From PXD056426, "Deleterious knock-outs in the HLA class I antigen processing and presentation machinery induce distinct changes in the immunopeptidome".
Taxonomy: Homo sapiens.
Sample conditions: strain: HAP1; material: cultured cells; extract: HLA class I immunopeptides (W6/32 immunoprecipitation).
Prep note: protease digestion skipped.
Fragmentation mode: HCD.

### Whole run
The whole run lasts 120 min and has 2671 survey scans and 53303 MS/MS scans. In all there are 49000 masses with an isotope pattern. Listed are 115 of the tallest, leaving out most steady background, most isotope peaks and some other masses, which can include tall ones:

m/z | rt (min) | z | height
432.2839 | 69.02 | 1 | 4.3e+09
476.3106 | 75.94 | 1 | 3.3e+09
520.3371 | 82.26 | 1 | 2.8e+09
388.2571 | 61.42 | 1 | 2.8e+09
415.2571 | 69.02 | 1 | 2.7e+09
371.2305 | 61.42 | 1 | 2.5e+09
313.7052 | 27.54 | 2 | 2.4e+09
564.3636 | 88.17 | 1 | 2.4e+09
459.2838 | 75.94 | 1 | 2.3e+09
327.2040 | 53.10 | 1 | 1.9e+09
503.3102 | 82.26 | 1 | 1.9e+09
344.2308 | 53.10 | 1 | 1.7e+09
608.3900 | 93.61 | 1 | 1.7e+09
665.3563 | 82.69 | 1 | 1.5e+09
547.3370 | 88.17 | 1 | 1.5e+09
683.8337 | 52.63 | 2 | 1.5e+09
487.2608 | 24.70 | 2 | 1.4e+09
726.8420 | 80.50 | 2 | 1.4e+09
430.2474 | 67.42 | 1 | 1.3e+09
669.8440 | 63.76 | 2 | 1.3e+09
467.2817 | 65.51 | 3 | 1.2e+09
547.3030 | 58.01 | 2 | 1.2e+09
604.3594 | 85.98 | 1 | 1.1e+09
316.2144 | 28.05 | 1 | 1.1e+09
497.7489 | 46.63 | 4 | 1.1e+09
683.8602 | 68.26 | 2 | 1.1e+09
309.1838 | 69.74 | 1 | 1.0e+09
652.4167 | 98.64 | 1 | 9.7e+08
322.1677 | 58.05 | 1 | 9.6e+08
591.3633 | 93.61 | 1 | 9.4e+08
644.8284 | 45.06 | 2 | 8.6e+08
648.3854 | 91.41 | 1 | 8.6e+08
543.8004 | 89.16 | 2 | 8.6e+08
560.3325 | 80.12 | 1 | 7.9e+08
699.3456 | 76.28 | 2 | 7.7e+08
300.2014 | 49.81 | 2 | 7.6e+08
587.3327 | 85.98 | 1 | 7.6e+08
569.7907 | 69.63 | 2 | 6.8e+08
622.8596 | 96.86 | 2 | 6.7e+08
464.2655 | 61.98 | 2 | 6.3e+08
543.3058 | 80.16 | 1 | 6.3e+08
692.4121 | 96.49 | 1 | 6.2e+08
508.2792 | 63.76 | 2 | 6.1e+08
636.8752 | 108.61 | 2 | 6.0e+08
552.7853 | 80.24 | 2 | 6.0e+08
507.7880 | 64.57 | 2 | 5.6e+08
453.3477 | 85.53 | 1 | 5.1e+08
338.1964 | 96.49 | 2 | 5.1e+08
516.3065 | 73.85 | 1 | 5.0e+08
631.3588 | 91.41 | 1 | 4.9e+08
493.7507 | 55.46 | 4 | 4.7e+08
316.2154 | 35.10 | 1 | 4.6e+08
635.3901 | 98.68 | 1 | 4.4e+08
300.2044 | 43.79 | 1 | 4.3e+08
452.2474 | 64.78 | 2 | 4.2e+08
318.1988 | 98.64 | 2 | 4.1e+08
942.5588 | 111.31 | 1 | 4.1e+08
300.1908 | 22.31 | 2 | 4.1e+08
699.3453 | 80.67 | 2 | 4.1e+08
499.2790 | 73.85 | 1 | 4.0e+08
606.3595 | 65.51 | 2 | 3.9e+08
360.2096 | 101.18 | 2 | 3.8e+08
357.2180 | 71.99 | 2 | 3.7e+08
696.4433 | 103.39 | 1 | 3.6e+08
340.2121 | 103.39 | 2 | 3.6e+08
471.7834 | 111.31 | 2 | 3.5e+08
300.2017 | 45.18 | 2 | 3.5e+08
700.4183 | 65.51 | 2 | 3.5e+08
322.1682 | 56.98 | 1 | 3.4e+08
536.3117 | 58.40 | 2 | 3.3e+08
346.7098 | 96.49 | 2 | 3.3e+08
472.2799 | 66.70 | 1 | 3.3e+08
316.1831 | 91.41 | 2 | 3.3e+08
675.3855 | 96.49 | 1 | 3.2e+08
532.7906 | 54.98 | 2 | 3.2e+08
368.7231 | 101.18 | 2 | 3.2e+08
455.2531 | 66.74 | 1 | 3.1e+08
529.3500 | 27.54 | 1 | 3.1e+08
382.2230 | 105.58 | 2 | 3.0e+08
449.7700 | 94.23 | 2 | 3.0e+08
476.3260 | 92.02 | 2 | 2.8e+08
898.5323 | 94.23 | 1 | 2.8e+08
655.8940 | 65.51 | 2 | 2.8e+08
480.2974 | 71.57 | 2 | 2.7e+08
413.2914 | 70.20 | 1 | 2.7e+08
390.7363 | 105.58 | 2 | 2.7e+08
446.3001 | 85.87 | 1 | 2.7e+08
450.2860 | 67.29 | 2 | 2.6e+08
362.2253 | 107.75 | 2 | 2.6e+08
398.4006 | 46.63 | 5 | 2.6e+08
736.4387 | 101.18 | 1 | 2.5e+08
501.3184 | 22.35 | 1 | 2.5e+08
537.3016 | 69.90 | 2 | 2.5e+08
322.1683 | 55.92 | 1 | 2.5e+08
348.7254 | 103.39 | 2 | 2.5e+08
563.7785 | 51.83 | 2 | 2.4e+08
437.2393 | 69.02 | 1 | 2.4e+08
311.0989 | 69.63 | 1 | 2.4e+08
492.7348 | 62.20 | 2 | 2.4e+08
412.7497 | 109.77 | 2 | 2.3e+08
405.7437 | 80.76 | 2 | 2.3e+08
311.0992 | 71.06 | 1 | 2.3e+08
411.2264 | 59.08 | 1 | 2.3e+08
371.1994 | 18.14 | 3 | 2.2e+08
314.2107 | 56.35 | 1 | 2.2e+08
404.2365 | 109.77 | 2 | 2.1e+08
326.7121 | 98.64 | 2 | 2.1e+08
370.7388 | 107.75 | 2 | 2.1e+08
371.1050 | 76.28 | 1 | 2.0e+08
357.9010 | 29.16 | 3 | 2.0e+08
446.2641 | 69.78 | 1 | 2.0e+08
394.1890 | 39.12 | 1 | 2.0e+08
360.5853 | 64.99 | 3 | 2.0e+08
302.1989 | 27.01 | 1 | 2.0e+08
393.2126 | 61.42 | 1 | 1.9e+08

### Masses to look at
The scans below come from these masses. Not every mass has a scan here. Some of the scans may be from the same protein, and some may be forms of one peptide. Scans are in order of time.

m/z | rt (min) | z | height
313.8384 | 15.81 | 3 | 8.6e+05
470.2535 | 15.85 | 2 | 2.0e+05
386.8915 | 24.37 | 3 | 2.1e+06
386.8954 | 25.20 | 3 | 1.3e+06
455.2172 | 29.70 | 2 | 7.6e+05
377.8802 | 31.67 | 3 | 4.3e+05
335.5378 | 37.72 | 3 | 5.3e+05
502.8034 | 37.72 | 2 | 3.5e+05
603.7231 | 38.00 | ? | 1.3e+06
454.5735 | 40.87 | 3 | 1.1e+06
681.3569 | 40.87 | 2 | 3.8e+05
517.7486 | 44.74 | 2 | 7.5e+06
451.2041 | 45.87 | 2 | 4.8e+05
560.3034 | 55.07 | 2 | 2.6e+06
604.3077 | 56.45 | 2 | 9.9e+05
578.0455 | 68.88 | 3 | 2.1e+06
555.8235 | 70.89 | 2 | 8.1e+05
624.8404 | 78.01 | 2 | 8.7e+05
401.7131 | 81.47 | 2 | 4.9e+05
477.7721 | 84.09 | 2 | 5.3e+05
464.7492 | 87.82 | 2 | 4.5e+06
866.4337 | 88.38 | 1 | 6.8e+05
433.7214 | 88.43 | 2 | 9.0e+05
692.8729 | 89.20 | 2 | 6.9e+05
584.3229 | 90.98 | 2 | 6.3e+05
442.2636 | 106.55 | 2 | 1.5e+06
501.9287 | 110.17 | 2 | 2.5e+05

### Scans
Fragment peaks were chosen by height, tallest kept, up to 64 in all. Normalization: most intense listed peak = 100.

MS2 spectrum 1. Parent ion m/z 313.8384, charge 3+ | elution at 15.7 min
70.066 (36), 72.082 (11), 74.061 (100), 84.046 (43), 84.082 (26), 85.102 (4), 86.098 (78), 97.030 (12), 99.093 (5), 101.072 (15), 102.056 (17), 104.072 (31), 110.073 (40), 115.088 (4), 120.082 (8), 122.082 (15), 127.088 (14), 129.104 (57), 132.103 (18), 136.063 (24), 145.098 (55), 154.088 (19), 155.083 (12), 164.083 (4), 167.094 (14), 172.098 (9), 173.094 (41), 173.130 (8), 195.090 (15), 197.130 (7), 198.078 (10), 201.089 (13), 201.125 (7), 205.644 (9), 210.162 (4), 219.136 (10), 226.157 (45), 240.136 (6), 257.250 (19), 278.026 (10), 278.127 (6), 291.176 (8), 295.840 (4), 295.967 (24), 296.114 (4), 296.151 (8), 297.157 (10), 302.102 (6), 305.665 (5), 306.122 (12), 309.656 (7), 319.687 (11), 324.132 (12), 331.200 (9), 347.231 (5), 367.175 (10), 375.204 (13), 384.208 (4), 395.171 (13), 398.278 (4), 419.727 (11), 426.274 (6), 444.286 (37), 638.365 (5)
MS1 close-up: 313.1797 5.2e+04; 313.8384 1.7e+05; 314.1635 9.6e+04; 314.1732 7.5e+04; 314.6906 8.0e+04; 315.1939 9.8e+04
Top hit: TAEGHPKSL
Reliability: 0.99
Protein: RNA-binding protein 34 (RBM34, P42696)
Labelled peaks: 132.103 -> y1, 219.136 -> y2, 347.231 -> y3, 444.286 -> y4, 291.176 -> y5^2, 638.365 -> y6, 319.687 -> y6^2, 384.208 -> y7^2, 419.727 -> y8^2, 173.094 -> b2, 201.125 -> y2-18, 426.274 -> y4-18, 375.204 -> y7-18^2, 155.083 -> b2-18, 74.061 -> a1, 145.098 -> a2, 167.094 -> internal-GH-28, 195.090 -> internal-GH, 201.089 -> internal-AE, 226.157 -> internal-PK, 306.122 -> internal-EGH-18, 324.132 -> internal-EGH, 395.171 -> internal-AEGH, 70.066 -> imm(P), 84.046 -> imm(E-18), 84.082 -> imm(K-17), 86.098 -> imm(L/I), 102.056 -> imm(E), 110.073 -> imm(H)

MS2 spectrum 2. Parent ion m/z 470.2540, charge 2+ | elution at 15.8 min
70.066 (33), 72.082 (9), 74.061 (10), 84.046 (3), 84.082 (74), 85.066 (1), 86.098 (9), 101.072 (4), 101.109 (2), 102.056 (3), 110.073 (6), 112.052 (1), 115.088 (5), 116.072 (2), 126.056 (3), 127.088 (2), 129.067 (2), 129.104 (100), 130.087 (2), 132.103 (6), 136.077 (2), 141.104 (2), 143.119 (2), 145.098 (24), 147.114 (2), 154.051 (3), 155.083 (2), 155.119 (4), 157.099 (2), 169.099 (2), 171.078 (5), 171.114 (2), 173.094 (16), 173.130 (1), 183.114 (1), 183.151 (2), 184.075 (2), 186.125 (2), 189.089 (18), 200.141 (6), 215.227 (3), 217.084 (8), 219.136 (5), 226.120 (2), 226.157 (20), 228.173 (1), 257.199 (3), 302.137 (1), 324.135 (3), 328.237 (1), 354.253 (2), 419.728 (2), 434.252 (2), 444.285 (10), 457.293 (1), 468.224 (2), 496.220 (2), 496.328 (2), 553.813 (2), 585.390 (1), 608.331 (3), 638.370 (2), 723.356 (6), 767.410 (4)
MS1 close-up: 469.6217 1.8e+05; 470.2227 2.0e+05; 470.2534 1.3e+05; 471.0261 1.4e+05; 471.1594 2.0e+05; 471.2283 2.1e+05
Same neutral mass as scan 1, in a different charge state and at about the same time. Recurring here: scan 1's b2, y1, y2, y4, y6 and y8^2.
Top hit: TAEGHPKSL
Reliability: 0.99
Protein: RNA-binding protein 34 (RBM34, P42696)
Labelled peaks: 132.103 -> y1, 219.136 -> y2, 444.285 -> y4, 638.370 -> y6, 767.410 -> y7, 419.728 -> y8^2, 173.094 -> b2, 302.137 -> b3, 496.220 -> b5, 155.083 -> b2-18, 74.061 -> a1, 145.098 -> a2, 468.224 -> a5, 324.135 -> internal-EGH, 70.066 -> imm(P), 84.046 -> imm(E-18), 84.082 -> imm(K-17), 86.098 -> imm(L/I), 101.109 -> imm(K), 102.056 -> imm(E), 110.073 -> imm(H)

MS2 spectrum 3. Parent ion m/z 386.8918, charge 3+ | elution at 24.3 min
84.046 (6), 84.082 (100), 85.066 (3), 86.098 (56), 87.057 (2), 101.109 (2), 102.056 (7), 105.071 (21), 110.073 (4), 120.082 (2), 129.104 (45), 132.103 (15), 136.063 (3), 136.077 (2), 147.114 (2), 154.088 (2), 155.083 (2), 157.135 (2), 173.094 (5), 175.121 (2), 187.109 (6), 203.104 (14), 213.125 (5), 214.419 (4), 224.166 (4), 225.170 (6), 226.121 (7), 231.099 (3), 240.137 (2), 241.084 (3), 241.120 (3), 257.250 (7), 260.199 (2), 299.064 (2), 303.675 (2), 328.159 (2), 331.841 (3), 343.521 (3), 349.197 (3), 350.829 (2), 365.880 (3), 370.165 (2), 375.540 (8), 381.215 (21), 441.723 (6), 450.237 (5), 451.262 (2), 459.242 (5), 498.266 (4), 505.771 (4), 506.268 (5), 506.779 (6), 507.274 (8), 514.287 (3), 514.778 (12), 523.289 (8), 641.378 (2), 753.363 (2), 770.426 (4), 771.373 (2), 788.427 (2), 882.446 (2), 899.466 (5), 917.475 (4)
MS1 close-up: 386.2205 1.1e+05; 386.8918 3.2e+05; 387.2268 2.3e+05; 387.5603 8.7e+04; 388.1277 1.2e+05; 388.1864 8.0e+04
Top hit: KEEERLNKL
Reliability: 0.85
Protein: Very-long-chain (3R)-3-hydroxyacyl-CoA dehydratase 3 (HACD3, Q9P035)
Labelled peaks: 132.103 -> y1, 260.199 -> y2, 451.262 -> y7^2, 899.466 -> b7, 450.237 -> b7^2, 514.287 -> b8^2, 506.779 -> y8-18^2, 507.274 -> y8-17^2, 240.137 -> b2-18, 241.120 -> b2-17, 370.165 -> b3-17, 328.159 -> b5-17^2, 882.446 -> b7-17, 441.723 -> b7-17^2, 505.771 -> b8-17^2, 101.109 -> a1, 381.215 -> prec-17^3, 84.046 -> imm(E-18), 84.082 -> imm(K-17), 86.098 -> imm(L/I), 87.057 -> imm(N), 102.056 -> imm(E), 506.268 -> b8-17^2+i

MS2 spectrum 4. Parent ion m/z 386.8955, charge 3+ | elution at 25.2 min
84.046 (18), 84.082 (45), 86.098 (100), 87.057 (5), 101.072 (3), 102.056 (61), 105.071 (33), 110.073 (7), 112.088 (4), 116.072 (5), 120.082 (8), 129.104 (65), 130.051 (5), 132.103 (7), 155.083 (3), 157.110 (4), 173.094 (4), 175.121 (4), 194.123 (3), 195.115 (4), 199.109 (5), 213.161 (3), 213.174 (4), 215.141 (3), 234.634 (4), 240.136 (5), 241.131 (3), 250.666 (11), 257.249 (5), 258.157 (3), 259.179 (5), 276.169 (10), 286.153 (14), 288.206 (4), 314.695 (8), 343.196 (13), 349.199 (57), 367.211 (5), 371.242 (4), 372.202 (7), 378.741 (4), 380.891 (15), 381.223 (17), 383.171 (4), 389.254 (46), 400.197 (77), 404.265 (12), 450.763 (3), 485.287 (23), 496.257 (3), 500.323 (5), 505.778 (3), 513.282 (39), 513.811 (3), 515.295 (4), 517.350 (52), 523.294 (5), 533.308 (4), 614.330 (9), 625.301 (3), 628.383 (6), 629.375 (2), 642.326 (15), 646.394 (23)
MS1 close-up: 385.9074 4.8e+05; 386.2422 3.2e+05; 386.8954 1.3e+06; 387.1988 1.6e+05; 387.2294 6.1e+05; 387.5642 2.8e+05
Top hit: RENLEKTRL
Reliability: 0.99
Protein: Caveolae-associated protein 1 (CAVIN1, Q6NZI2)
Labelled peaks: 132.103 -> y1, 288.206 -> y2, 389.254 -> y3, 517.350 -> y4, 259.179 -> y4^2, 646.394 -> y5, 286.153 -> b2, 400.197 -> b3, 513.282 -> b4, 642.326 -> b5, 371.242 -> y3-18, 500.323 -> y4-17, 250.666 -> y4-17^2, 628.383 -> y5-18, 314.695 -> y5-18^2, 383.171 -> b3-17, 496.257 -> b4-17, 625.301 -> b5-17, 505.778 -> b8-17^2, 258.157 -> a2, 372.202 -> a3, 485.287 -> a4, 614.330 -> a5, 380.891 -> prec-18^3, 381.223 -> prec-17^3, 515.295 -> internal-EKTR, 84.046 -> imm(E-18), 84.082 -> imm(K-17), 86.098 -> imm(L/I), 87.057 -> imm(N), 102.056 -> imm(E), 112.088 -> imm(R-17)

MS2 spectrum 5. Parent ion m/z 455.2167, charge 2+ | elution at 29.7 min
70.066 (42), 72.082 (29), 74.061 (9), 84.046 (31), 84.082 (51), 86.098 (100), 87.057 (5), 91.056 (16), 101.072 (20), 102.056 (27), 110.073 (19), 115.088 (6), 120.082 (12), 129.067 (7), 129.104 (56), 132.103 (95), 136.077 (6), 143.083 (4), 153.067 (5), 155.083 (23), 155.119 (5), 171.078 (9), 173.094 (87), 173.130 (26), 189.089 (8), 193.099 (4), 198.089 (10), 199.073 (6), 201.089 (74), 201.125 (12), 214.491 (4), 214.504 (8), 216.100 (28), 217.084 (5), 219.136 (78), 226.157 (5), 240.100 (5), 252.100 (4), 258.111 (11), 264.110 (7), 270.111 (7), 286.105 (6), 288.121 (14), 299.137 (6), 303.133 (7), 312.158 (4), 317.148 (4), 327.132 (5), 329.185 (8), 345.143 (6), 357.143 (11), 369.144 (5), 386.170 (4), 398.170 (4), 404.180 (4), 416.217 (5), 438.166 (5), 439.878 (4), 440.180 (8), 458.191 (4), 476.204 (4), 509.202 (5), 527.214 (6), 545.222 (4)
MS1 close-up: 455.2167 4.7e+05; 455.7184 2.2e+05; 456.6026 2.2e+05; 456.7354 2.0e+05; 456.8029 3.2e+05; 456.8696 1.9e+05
Top hit: AESSTSQSL
Reliability: 0.99
Protein: Nuclear pore complex protein Nup153 (NUP153, P49790)
Labelled peaks: 132.103 -> y1, 219.136 -> y2, 201.089 -> b2, 288.121 -> b3, 476.204 -> b5, 201.125 -> y2-18, 329.185 -> y3-18, 416.217 -> y4-18, 270.111 -> b3-18, 357.143 -> b4-18, 458.191 -> b5-18, 545.222 -> b6-18, 173.094 -> a2, 171.078 -> internal-ST-18, 189.089 -> internal-ST, 198.089 -> internal-SQ-18, 199.073 -> internal-ES-18, 216.100 -> internal-SQ, 217.084 -> internal-ES, 299.137 -> internal-TSQ-18, 303.133 -> internal-SQS, 317.148 -> internal-TSQ, 404.180 -> internal-STSQ, 74.061 -> imm(T), 84.046 -> imm(E-18), 86.098 -> imm(L/I), 101.072 -> imm(Q), 102.056 -> imm(E)

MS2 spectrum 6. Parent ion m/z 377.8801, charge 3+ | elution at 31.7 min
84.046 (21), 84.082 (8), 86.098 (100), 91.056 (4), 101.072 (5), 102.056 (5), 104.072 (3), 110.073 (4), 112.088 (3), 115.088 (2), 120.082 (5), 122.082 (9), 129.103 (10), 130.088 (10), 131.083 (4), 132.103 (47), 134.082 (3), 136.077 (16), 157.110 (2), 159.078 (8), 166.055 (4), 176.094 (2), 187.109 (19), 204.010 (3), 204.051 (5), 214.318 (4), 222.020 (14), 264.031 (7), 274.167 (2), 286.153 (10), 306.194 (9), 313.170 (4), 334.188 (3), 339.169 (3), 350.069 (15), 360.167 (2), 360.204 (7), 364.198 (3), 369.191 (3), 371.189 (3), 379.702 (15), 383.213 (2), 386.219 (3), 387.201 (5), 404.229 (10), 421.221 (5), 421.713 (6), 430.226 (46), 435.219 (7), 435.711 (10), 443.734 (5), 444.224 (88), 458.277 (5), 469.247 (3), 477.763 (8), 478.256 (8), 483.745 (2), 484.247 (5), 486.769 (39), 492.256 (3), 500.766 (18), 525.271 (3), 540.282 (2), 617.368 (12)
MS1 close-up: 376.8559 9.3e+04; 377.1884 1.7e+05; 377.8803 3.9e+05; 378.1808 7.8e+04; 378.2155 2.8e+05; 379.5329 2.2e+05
Top hit: RETQSREIL
Reliability: 0.99
Protein: Nuclear factor of activated T-cells 5 (NFAT5, O94916)
Labelled peaks: 132.103 -> y1, 617.368 -> y5, 286.153 -> b2, 387.201 -> b3, 379.702 -> b6^2, 444.224 -> b7^2, 500.766 -> b8^2, 369.191 -> b3-18, 371.189 -> b6-17^2, 435.219 -> b7-18^2, 435.711 -> b7-17^2, 492.256 -> b8-17^2, 84.046 -> imm(E-18), 86.098 -> imm(L/I), 101.072 -> imm(Q), 102.056 -> imm(E), 112.088 -> imm(R-17)

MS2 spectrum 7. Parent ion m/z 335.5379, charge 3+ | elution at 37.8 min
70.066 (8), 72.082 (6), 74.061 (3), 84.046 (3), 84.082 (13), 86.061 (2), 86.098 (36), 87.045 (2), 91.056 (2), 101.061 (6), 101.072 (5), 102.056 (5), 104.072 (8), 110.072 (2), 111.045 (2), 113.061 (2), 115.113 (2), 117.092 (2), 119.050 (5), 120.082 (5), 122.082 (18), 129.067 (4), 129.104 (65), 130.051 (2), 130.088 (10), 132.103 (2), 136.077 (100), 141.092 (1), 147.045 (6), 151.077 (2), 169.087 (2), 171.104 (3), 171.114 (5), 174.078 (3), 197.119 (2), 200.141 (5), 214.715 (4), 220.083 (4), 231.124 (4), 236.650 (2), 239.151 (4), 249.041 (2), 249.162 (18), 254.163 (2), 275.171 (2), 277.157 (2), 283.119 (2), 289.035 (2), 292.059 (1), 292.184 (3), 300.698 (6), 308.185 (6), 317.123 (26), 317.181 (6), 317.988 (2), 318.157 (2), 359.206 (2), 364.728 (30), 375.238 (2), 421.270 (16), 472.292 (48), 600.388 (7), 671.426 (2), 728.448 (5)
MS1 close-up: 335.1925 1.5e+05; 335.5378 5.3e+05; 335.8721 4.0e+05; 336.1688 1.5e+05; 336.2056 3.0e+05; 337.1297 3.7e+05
Top hit: YLGAKPRSL
Reliability: 0.99
Protein: RNA-binding protein 38 (RBM38, Q9H0Z9)
Labelled peaks: 132.103 -> y1, 375.238 -> y3, 472.292 -> y4, 236.650 -> y4^2, 600.388 -> y5, 300.698 -> y5^2, 671.426 -> y6, 728.448 -> y7, 364.728 -> y7^2, 421.270 -> y8^2, 277.157 -> b2, 292.184 -> y5-17^2, 249.162 -> a2, 101.072 -> internal-GA-28, 129.067 -> internal-GA, 171.114 -> internal-LG, 200.141 -> internal-AK, 254.163 -> internal-PR, 70.066 -> imm(P), 84.082 -> imm(K-17), 86.098 -> imm(L/I), 136.077 -> imm(Y)

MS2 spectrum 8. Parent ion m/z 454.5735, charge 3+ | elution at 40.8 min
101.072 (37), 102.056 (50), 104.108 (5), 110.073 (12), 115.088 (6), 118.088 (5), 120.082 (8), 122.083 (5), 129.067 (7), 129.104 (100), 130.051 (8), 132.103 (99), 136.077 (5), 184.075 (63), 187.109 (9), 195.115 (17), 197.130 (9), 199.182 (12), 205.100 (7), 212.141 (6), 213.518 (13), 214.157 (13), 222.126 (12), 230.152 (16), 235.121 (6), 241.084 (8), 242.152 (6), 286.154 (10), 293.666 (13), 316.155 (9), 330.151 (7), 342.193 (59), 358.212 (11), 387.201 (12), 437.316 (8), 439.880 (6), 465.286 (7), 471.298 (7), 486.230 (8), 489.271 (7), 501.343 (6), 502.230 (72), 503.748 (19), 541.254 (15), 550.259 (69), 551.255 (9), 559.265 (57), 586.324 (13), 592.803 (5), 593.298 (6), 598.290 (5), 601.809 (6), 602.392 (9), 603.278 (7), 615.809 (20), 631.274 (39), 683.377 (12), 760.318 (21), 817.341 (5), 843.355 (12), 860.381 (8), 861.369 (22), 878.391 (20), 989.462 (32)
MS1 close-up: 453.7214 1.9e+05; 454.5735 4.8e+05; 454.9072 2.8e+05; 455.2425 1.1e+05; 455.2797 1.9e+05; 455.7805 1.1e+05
Top hit: RETDEETKQIL
Reliability: 0.99
Protein: DNA-directed RNA polymerase III subunit RPC4 (POLR3D, P05423)
Labelled peaks: 132.103 -> y1, 501.343 -> y4, 602.392 -> y5, 286.154 -> b2, 387.201 -> b3, 502.230 -> b4, 631.274 -> b5, 760.318 -> b6, 861.369 -> b7, 989.462 -> b8, 559.265 -> b9^2, 615.809 -> b10^2, 843.355 -> b7-18, 486.230 -> b8-18^2, 550.259 -> b9-18^2, 603.278 -> a5, 212.141 -> internal-TK-18, 214.157 -> internal-QI-28, 230.152 -> internal-TK, 242.152 -> internal-QI, 358.212 -> internal-TKQ, 471.298 -> internal-TKQI, 101.072 -> imm(Q), 102.056 -> imm(E)

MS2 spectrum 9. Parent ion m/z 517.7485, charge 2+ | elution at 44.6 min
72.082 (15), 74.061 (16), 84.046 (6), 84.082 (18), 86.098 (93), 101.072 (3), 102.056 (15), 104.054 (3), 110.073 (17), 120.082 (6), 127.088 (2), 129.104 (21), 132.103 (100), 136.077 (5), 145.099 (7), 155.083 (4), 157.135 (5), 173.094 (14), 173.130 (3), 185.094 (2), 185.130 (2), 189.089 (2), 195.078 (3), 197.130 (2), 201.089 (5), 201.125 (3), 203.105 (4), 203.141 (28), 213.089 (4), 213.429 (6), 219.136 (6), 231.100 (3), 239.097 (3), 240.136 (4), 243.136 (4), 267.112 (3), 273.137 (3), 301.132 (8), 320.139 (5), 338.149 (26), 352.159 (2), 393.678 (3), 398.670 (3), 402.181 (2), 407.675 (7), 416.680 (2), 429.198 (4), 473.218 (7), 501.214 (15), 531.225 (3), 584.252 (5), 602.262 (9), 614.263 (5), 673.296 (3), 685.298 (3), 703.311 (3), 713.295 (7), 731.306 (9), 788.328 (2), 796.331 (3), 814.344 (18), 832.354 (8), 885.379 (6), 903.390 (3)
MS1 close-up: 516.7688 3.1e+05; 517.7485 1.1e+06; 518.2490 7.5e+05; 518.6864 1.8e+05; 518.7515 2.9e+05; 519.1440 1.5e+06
Top hit: AEHYTETAL
Reliability: 0.99
Protein: SRSF protein kinase 1 (SRPK1, Q96SB4)
Labelled peaks: 132.103 -> y1, 203.141 -> y2, 201.089 -> b2, 338.149 -> b3, 501.214 -> b4, 602.262 -> b5, 731.306 -> b6, 832.354 -> b7, 416.680 -> b7^2, 903.390 -> b8, 185.130 -> y2-18, 320.139 -> b3-18, 584.252 -> b5-18, 713.295 -> b6-18, 814.344 -> b7-18, 407.675 -> b7-18^2, 885.379 -> b8-18, 173.094 -> a2, 473.218 -> a4, 703.311 -> a6, 203.105 -> internal-TE-28, 213.089 -> internal-TE-18, 231.100 -> internal-TE, 267.112 -> internal-EH, 273.137 -> internal-HY-28, 301.132 -> internal-HY, 402.181 -> internal-HYT, 531.225 -> internal-EHYT, 74.061 -> imm(T), 84.046 -> imm(E-18), 86.098 -> imm(L/I), 102.056 -> imm(E), 110.073 -> imm(H), 136.077 -> imm(Y)

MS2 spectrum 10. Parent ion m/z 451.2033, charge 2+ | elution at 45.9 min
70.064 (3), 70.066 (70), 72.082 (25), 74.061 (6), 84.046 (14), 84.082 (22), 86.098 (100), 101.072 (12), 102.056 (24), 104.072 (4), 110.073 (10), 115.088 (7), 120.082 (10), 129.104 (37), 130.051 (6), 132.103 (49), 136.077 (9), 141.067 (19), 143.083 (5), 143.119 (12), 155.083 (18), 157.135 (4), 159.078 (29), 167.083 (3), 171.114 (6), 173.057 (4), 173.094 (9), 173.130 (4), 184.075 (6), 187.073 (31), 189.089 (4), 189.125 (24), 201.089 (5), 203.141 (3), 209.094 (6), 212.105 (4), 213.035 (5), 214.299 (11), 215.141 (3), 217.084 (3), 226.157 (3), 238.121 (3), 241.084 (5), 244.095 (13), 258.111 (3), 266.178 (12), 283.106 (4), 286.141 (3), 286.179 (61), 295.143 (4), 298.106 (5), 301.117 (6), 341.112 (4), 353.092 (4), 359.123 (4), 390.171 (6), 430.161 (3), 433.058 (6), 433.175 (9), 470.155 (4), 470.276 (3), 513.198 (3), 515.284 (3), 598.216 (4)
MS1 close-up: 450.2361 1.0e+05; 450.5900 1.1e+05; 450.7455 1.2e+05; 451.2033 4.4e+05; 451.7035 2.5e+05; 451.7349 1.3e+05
Top hit: GEGDQEPGL
Reliability: 0.99
Protein: DnaJ homolog subfamily A member 1 (DNAJA1, P31689)
Labelled peaks: 132.103 -> y1, 189.125 -> y2, 286.179 -> y3, 187.073 -> b2, 244.095 -> b3, 359.123 -> b4, 171.114 -> y2-18, 341.112 -> b4-18, 470.155 -> b5-17, 598.216 -> b6-18, 159.078 -> a2, 155.083 -> internal-PG, 173.057 -> internal-GD, 258.111 -> internal-QE, 301.117 -> internal-GDQ, 430.161 -> internal-EGDQ, 70.064 -> imm(P), 84.046 -> imm(E-18), 86.098 -> imm(L/I), 101.072 -> imm(Q), 102.056 -> imm(E)

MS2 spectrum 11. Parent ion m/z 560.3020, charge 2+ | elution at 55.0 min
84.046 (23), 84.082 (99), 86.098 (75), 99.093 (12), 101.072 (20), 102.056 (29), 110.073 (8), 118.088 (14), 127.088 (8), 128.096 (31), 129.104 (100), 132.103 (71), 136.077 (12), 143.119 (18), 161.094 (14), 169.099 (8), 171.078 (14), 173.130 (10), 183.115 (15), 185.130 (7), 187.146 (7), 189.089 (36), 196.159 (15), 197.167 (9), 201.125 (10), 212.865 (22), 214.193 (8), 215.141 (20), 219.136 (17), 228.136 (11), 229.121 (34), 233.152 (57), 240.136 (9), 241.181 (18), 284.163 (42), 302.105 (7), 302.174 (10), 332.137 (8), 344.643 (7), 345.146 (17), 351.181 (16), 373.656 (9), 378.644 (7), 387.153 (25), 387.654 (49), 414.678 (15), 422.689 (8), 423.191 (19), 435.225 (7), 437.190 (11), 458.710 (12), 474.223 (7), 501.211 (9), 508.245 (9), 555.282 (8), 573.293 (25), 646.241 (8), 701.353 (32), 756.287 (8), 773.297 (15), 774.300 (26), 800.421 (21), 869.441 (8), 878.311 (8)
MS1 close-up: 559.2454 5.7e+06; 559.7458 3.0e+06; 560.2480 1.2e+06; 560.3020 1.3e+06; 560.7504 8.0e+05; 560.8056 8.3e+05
Top hit: KEDTVQVSTL
Reliability: 0.99
Protein: Peptidyl-prolyl cis-trans isomerase FKBP10 (FKBP10, Q96AY3)
Labelled peaks: 132.103 -> y1, 233.152 -> y2, 474.223 -> b4, 573.293 -> b5, 701.353 -> b6, 351.181 -> b6^2, 800.421 -> b7, 215.141 -> y2-18, 302.174 -> y3-18, 240.136 -> b2-18, 555.282 -> b5-18, 869.441 -> b8-18, 435.225 -> b8-18^2, 84.046 -> imm(E-18), 84.082 -> imm(K-17), 86.098 -> imm(L/I), 101.072 -> imm(Q), 102.056 -> imm(E)

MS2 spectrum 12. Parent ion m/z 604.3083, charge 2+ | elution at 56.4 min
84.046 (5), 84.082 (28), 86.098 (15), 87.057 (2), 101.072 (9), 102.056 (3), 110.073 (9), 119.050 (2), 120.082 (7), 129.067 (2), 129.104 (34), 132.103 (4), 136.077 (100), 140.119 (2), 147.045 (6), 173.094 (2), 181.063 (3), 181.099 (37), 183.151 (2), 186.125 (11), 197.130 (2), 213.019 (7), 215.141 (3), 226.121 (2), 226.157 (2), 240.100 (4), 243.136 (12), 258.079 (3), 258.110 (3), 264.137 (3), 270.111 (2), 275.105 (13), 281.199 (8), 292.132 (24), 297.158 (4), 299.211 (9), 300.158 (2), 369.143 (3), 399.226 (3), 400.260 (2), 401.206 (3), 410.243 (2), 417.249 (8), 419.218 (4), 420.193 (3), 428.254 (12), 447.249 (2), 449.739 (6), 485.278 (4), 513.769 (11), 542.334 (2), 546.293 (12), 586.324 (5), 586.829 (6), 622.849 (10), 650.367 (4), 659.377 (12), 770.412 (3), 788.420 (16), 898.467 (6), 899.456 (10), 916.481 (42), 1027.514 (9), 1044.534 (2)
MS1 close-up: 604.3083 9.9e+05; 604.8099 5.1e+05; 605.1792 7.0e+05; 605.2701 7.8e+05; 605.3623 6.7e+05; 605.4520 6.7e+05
Top hit: YQQELEREL
Reliability: 0.99
Protein: ATP synthase peripheral stalk subunit F6, mitochondrial (ATP5PF, P18859)
Labelled peaks: 132.103 -> y1, 417.249 -> y3, 546.293 -> y4, 659.377 -> y5, 788.420 -> y6, 916.481 -> y7, 1044.534 -> y8, 292.132 -> b2, 420.193 -> b3, 243.136 -> y2-18, 770.412 -> y6-18, 898.467 -> y7-18, 899.456 -> y7-17, 449.739 -> y7-18^2, 1027.514 -> y8-17, 513.769 -> y8-18^2, 275.105 -> b2-17, 264.137 -> a2, 240.100 -> internal-QE-18, 258.110 -> internal-QE, 84.046 -> imm(E-18), 86.098 -> imm(L/I), 101.072 -> imm(Q), 102.056 -> imm(E), 136.077 -> imm(Y)

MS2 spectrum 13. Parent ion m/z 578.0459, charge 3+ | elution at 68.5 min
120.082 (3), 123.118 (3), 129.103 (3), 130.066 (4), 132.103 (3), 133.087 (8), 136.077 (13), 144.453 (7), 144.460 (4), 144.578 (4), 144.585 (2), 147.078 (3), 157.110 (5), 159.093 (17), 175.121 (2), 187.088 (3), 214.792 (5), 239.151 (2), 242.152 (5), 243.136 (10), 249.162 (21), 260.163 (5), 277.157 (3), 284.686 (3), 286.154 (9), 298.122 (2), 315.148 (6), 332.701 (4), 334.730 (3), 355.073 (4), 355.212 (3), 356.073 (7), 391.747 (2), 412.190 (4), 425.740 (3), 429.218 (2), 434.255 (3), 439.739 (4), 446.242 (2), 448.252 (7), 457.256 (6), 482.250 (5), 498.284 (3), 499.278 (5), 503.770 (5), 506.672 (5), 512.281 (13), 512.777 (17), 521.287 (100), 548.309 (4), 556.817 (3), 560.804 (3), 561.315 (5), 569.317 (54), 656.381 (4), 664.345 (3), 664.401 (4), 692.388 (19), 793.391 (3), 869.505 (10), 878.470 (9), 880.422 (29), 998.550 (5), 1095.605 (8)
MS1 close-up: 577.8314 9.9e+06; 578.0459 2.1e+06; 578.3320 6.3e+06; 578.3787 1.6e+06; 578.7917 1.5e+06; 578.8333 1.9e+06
Top hit: unknown
Several fragments fit a peptide of similar m/z: REGRPIWQL, 2+, precursor 577.83. Ions: 132.103 -> y1, 260.163 -> y2, 286.154 -> b2, 446.242 -> y3, 499.278 -> b4, 656.381 -> y5, 869.505 -> y7, 998.550 -> y8

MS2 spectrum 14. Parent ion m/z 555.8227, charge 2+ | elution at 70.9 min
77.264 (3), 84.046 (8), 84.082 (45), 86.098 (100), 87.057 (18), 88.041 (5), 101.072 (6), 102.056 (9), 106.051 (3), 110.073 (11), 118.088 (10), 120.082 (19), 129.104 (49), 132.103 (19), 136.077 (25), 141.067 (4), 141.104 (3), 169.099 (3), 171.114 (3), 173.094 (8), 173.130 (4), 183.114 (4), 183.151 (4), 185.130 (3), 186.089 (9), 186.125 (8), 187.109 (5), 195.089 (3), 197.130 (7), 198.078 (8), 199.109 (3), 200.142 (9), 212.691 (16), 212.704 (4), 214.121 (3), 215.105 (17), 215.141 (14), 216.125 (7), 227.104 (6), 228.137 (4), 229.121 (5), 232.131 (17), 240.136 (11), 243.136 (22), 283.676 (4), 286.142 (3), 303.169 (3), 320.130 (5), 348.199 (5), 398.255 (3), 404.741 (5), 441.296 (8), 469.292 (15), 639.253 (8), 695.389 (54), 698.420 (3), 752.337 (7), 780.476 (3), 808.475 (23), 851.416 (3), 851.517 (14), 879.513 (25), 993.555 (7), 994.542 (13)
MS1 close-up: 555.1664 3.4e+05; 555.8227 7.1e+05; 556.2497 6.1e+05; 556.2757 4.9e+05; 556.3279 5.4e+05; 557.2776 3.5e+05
Top hit: RLQAPELANV
Reliability: 0.99
Protein: Peroxisome proliferator-activated receptor gamma coactivator-related protein 1 (PPRC1, Q5VV67)
Labelled peaks: 118.088 -> y1, 232.131 -> y2, 303.169 -> y3, 398.255 -> b3, 469.292 -> b4, 283.676 -> b5^2, 695.389 -> b6, 348.199 -> b6^2, 808.475 -> b7, 404.741 -> b7^2, 879.513 -> b8, 993.555 -> b9, 214.121 -> y2-18, 215.105 -> y2-17, 286.142 -> y3-17, 441.296 -> a4, 780.476 -> a7, 851.517 -> a8, 84.046 -> imm(E-18), 86.098 -> imm(L/I), 87.057 -> imm(N), 101.072 -> imm(Q), 102.056 -> imm(E)

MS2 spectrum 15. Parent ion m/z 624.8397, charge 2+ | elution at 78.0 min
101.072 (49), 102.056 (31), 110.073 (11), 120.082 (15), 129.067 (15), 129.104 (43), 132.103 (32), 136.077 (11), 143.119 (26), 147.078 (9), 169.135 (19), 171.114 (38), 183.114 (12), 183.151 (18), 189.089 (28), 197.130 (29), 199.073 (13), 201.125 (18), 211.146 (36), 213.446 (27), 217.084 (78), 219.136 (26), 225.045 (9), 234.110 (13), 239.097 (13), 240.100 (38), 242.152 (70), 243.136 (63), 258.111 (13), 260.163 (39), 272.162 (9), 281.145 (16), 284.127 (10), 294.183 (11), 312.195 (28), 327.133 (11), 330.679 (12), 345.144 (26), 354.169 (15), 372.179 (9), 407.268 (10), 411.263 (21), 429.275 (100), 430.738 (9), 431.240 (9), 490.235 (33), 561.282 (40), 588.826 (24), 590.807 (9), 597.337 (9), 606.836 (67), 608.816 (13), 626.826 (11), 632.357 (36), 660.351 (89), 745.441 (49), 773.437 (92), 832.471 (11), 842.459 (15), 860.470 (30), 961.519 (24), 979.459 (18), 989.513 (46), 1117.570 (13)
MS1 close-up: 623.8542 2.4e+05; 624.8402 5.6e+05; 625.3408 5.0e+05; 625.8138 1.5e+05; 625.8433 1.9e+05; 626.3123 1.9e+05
Top hit: REFQVISEQL
Reliability: 0.99
Protein: Vasculin (GPBP1, Q86WP2)
Labelled peaks: 132.103 -> y1, 260.163 -> y2, 561.282 -> b4, 660.351 -> b5, 330.679 -> b5^2, 773.437 -> b6, 860.470 -> b7, 430.738 -> b7^2, 989.513 -> b8, 1117.570 -> b9, 242.152 -> y2-18, 243.136 -> y2-17, 372.179 -> y3-17, 842.459 -> b7-18, 632.357 -> a5, 745.441 -> a6, 832.471 -> a7, 961.519 -> a8, 327.133 -> internal-SEQ-18, 345.144 -> internal-SEQ, 101.072 -> imm(Q), 102.056 -> imm(E), 120.082 -> imm(F), 431.240 -> b7^2+i

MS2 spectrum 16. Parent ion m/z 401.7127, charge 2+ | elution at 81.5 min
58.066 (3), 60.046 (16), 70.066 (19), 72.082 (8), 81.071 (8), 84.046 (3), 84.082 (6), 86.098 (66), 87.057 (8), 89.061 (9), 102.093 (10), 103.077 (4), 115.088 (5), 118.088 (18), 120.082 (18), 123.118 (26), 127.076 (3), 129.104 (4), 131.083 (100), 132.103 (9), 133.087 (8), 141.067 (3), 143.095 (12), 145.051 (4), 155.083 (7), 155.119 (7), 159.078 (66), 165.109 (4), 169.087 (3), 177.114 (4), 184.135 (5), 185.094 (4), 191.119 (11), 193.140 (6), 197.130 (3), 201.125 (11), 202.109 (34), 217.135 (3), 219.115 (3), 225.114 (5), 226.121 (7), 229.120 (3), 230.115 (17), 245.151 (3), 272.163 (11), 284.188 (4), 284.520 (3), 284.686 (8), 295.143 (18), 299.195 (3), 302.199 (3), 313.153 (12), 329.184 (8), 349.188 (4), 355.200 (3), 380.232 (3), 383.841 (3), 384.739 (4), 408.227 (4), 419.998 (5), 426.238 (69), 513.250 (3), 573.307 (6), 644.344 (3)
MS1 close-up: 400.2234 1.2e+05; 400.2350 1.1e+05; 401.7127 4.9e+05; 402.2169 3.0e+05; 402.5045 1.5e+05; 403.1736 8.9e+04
Top hit: no reliable match

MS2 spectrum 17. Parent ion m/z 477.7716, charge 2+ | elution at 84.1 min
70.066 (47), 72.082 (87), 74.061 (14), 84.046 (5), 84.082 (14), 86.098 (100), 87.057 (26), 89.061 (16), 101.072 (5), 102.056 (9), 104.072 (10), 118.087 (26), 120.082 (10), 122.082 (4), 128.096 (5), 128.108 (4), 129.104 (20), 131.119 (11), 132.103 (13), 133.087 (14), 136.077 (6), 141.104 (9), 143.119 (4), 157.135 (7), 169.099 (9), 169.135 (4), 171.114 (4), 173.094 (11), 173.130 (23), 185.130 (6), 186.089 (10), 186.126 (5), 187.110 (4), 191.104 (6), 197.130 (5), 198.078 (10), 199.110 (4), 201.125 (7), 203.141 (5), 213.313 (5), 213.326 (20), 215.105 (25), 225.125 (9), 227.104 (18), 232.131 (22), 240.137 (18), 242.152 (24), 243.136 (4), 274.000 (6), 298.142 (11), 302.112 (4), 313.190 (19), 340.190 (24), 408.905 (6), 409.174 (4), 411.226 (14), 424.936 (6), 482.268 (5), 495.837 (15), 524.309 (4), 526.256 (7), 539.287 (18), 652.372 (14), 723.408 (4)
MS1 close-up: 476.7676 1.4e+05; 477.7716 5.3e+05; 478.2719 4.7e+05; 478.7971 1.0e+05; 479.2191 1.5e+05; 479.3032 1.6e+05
Against scan 14, the neutral mass is about 156.10 Da lighter. Shared peaks include that scan's y1 and y2. Moved by the same mass: scan 14's b3 to 242.152 (b2 here), b4 to 313.190 (b3 here), b6 to 539.287 (b5 here), b7 to 652.372 (b6 here), b8 to 723.408 (b7 here).
Top hit: LQAPELANV
Reliability: 0.90
Protein: Peroxisome proliferator-activated receptor gamma coactivator-related protein 1 (PPRC1, Q5VV67)
Labelled peaks: 118.087 -> y1, 232.131 -> y2, 242.152 -> b2, 313.190 -> b3, 539.287 -> b5, 652.372 -> b6, 723.408 -> b7, 215.105 -> y2-17, 225.125 -> b2-17, 141.104 -> internal-AP-28, 157.135 -> internal-LA-28, 169.099 -> internal-AP, 185.130 -> internal-LA, 186.089 -> internal-AN, 199.110 -> internal-PE-28, 227.104 -> internal-PE, 243.136 -> internal-EL, 298.142 -> internal-APE, 340.190 -> internal-PEL, 411.226 -> internal-APEL, 70.066 -> imm(P), 72.082 -> imm(V), 84.046 -> imm(E-18), 86.098 -> imm(L/I), 87.057 -> imm(N), 101.072 -> imm(Q), 102.056 -> imm(E)

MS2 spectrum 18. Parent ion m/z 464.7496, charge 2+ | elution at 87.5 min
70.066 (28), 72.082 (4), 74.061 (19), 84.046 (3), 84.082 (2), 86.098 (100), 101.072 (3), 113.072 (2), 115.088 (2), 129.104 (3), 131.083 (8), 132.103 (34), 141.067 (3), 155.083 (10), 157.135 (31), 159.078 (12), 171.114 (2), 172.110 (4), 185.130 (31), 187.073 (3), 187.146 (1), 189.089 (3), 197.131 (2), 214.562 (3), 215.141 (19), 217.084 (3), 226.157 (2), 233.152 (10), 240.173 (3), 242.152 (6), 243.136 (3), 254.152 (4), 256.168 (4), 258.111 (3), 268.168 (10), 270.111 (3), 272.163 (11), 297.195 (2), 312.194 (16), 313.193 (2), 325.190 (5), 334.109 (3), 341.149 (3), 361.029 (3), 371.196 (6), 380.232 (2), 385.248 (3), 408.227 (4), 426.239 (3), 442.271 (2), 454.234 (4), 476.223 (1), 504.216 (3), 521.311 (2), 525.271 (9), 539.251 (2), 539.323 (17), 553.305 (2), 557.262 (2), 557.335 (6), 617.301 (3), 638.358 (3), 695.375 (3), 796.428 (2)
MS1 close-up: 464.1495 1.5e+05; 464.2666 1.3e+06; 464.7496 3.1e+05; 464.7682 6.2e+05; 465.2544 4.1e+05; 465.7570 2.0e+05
Top hit: unassigned

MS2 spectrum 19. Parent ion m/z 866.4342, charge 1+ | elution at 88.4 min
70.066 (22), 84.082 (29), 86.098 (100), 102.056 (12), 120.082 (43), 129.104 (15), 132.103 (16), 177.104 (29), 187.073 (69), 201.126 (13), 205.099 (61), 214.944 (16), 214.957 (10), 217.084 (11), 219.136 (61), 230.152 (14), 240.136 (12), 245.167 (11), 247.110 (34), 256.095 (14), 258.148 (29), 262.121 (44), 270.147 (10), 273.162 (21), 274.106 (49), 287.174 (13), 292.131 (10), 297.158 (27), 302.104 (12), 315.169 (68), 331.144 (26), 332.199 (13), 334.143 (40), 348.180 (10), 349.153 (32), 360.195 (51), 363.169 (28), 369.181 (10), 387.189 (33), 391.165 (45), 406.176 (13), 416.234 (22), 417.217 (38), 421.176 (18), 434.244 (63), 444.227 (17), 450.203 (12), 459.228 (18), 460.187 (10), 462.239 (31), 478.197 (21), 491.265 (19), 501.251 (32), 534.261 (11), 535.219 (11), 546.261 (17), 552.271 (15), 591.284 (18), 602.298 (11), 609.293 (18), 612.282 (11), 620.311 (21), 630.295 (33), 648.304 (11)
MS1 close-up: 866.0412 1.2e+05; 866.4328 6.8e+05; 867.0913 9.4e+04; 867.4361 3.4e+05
Top hit: SGIGFGESL
Reliability: 0.99
Protein: Nuclear pore complex protein Nup153 (NUP153, P49790)
Labelled peaks: 132.103 -> y1, 219.136 -> y2, 348.180 -> y3, 552.271 -> y5, 609.293 -> y6, 258.148 -> b3, 315.169 -> b4, 462.239 -> b5, 648.304 -> b7, 201.126 -> y2-18, 387.189 -> y4-18, 534.261 -> y5-18, 591.284 -> y6-18, 297.158 -> b4-18, 444.227 -> b5-18, 501.251 -> b6-18, 630.295 -> b7-18, 230.152 -> a3, 287.174 -> a4, 434.244 -> a5, 620.311 -> a7, 256.095 -> internal-GES-18, 262.121 -> internal-GFG, 274.106 -> internal-GES, 334.143 -> internal-FGE, 391.165 -> internal-GFGE, 421.176 -> internal-FGES, 86.098 -> imm(L/I), 102.056 -> imm(E), 120.082 -> imm(F)

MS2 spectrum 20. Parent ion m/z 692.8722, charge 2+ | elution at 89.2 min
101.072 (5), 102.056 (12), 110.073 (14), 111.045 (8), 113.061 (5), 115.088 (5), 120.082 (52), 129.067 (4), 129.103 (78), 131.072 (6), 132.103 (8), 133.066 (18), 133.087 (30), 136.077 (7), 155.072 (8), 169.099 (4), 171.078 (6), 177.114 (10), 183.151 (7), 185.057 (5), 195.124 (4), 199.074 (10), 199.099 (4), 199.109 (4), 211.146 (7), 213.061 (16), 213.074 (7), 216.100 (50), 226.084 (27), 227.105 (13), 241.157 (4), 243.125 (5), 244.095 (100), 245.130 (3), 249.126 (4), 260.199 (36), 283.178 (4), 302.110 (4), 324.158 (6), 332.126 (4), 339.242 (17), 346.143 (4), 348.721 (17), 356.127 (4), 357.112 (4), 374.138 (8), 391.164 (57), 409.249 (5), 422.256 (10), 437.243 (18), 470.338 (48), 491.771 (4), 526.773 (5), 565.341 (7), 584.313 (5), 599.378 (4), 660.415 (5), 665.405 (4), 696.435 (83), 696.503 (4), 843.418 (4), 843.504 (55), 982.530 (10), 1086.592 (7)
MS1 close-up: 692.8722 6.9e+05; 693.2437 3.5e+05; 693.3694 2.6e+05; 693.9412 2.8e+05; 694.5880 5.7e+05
Top hit: unassigned

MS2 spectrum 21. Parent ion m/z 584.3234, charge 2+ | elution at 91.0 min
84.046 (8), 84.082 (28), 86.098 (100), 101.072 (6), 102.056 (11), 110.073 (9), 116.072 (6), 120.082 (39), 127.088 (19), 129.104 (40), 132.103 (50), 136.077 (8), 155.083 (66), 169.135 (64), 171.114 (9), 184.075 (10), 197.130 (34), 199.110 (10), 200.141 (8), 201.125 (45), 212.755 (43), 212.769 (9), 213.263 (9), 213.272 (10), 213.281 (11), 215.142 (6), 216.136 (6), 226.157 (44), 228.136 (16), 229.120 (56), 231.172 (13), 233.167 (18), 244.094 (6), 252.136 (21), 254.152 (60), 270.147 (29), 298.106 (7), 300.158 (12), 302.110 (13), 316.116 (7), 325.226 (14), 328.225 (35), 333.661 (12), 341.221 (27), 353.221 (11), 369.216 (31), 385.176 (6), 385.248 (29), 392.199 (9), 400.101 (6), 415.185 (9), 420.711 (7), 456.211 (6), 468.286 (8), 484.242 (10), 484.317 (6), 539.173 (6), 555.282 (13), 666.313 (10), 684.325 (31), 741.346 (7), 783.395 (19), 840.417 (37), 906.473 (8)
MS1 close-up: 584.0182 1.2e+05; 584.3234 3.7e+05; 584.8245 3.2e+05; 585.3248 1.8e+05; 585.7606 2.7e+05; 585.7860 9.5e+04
Top hit: VEADPTAVGPVL
Reliability: 0.99
Protein: Peroxisome proliferator-activated receptor gamma coactivator-related protein 1 (PPRC1, Q5VV67)
Labelled peaks: 132.103 -> y1, 231.172 -> y2, 328.225 -> y3, 385.248 -> y4, 484.317 -> y5, 229.120 -> b2, 300.158 -> b3, 415.185 -> b4, 684.325 -> b7, 783.395 -> b8, 840.417 -> b9, 666.313 -> b7-18, 201.125 -> a2, 228.136 -> internal-AVG, 252.136 -> internal-PTA-18, 254.152 -> internal-VGP, 270.147 -> internal-PTA, 298.106 -> internal-EAD-18, 316.116 -> internal-EAD, 353.221 -> internal-VGPV, 369.216 -> internal-PTAV, 385.176 -> internal-ADPT, 84.046 -> imm(E-18), 86.098 -> imm(L/I), 102.056 -> imm(E)

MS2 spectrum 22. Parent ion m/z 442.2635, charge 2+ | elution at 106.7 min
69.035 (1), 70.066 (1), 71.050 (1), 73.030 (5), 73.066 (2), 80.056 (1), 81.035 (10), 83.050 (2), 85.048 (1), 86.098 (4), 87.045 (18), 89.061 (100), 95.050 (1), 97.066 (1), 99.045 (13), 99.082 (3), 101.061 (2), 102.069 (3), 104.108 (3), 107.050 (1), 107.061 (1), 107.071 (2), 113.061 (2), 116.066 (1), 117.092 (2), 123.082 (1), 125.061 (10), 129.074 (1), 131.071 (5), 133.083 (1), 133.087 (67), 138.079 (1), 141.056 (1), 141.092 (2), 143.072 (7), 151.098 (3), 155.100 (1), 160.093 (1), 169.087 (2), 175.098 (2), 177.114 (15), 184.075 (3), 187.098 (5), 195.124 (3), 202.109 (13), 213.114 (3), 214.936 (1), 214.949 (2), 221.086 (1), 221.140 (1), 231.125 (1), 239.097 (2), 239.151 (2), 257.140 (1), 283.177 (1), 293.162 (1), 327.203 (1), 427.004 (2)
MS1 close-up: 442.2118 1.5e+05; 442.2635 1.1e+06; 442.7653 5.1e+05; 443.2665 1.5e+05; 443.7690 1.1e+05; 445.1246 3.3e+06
Top hit: unknown

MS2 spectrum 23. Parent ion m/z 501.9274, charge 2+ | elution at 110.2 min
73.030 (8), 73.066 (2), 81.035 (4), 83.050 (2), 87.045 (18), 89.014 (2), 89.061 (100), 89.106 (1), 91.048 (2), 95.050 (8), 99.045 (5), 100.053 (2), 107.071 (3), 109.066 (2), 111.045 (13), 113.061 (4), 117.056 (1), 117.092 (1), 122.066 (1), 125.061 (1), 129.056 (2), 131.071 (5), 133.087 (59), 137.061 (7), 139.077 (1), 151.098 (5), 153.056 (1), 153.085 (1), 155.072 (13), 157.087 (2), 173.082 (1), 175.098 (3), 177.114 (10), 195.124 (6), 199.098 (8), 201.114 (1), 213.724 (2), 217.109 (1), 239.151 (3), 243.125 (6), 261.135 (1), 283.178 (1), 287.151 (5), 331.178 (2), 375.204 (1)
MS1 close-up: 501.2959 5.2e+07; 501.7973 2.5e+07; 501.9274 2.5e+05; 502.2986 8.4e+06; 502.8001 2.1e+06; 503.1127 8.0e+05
Top hit: not identified

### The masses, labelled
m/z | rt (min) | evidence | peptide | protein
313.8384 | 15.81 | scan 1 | TAEGHPKSL | RBM34
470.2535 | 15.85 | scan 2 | TAEGHPKSL | RBM34
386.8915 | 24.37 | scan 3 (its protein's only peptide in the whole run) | KEEERLNKL | HACD3 (rests on one peptide)
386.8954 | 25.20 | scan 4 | RENLEKTRL | CAVIN1
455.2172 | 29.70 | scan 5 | AESSTSQSL | NUP153
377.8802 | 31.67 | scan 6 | RETQSREIL | NFAT5
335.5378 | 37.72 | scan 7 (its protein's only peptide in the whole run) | YLGAKPRSL | RBM38 (rests on one peptide)
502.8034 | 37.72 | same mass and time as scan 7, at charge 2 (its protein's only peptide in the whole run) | YLGAKPRSL | RBM38 (rests on one peptide)
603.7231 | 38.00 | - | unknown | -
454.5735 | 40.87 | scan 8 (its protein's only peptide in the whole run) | RETDEETKQIL | POLR3D (rests on one peptide)
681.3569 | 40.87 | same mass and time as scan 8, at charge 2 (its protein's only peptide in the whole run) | RETDEETKQIL | POLR3D (rests on one peptide)
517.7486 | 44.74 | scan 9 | AEHYTETAL | SRPK1
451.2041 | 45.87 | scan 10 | GEGDQEPGL | DNAJA1
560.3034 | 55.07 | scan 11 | KEDTVQVSTL | FKBP10
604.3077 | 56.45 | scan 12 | YQQELEREL | ATP5PF
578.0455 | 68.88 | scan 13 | unknown | -
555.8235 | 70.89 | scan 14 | RLQAPELANV | PPRC1
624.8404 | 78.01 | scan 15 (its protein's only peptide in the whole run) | REFQVISEQL | GPBP1 (rests on one peptide)
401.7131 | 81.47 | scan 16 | unknown | -
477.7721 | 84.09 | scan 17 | LQAPELANV | PPRC1
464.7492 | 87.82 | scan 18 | unknown | -
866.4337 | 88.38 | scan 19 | SGIGFGESL | NUP153
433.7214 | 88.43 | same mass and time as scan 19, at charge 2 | SGIGFGESL | NUP153
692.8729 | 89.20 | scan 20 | unknown | -
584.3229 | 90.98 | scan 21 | VEADPTAVGPVL | PPRC1
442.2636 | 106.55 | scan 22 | unknown | -
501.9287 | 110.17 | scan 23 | unknown | -

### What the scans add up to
- Scans 5 and 19: 2 peptides of Nuclear pore complex protein Nup153 (NUP153, P49790). These scans cover residues 648-656 and 1244-1252 of its 1475 residues.
- Scans 14, 17 and 21: 3 peptides of Peroxisome proliferator-activated receptor gamma coactivator-related protein 1 (PPRC1, Q5VV67). These scans cover residues 590-601 and 1216-1225 of its 1664 residues.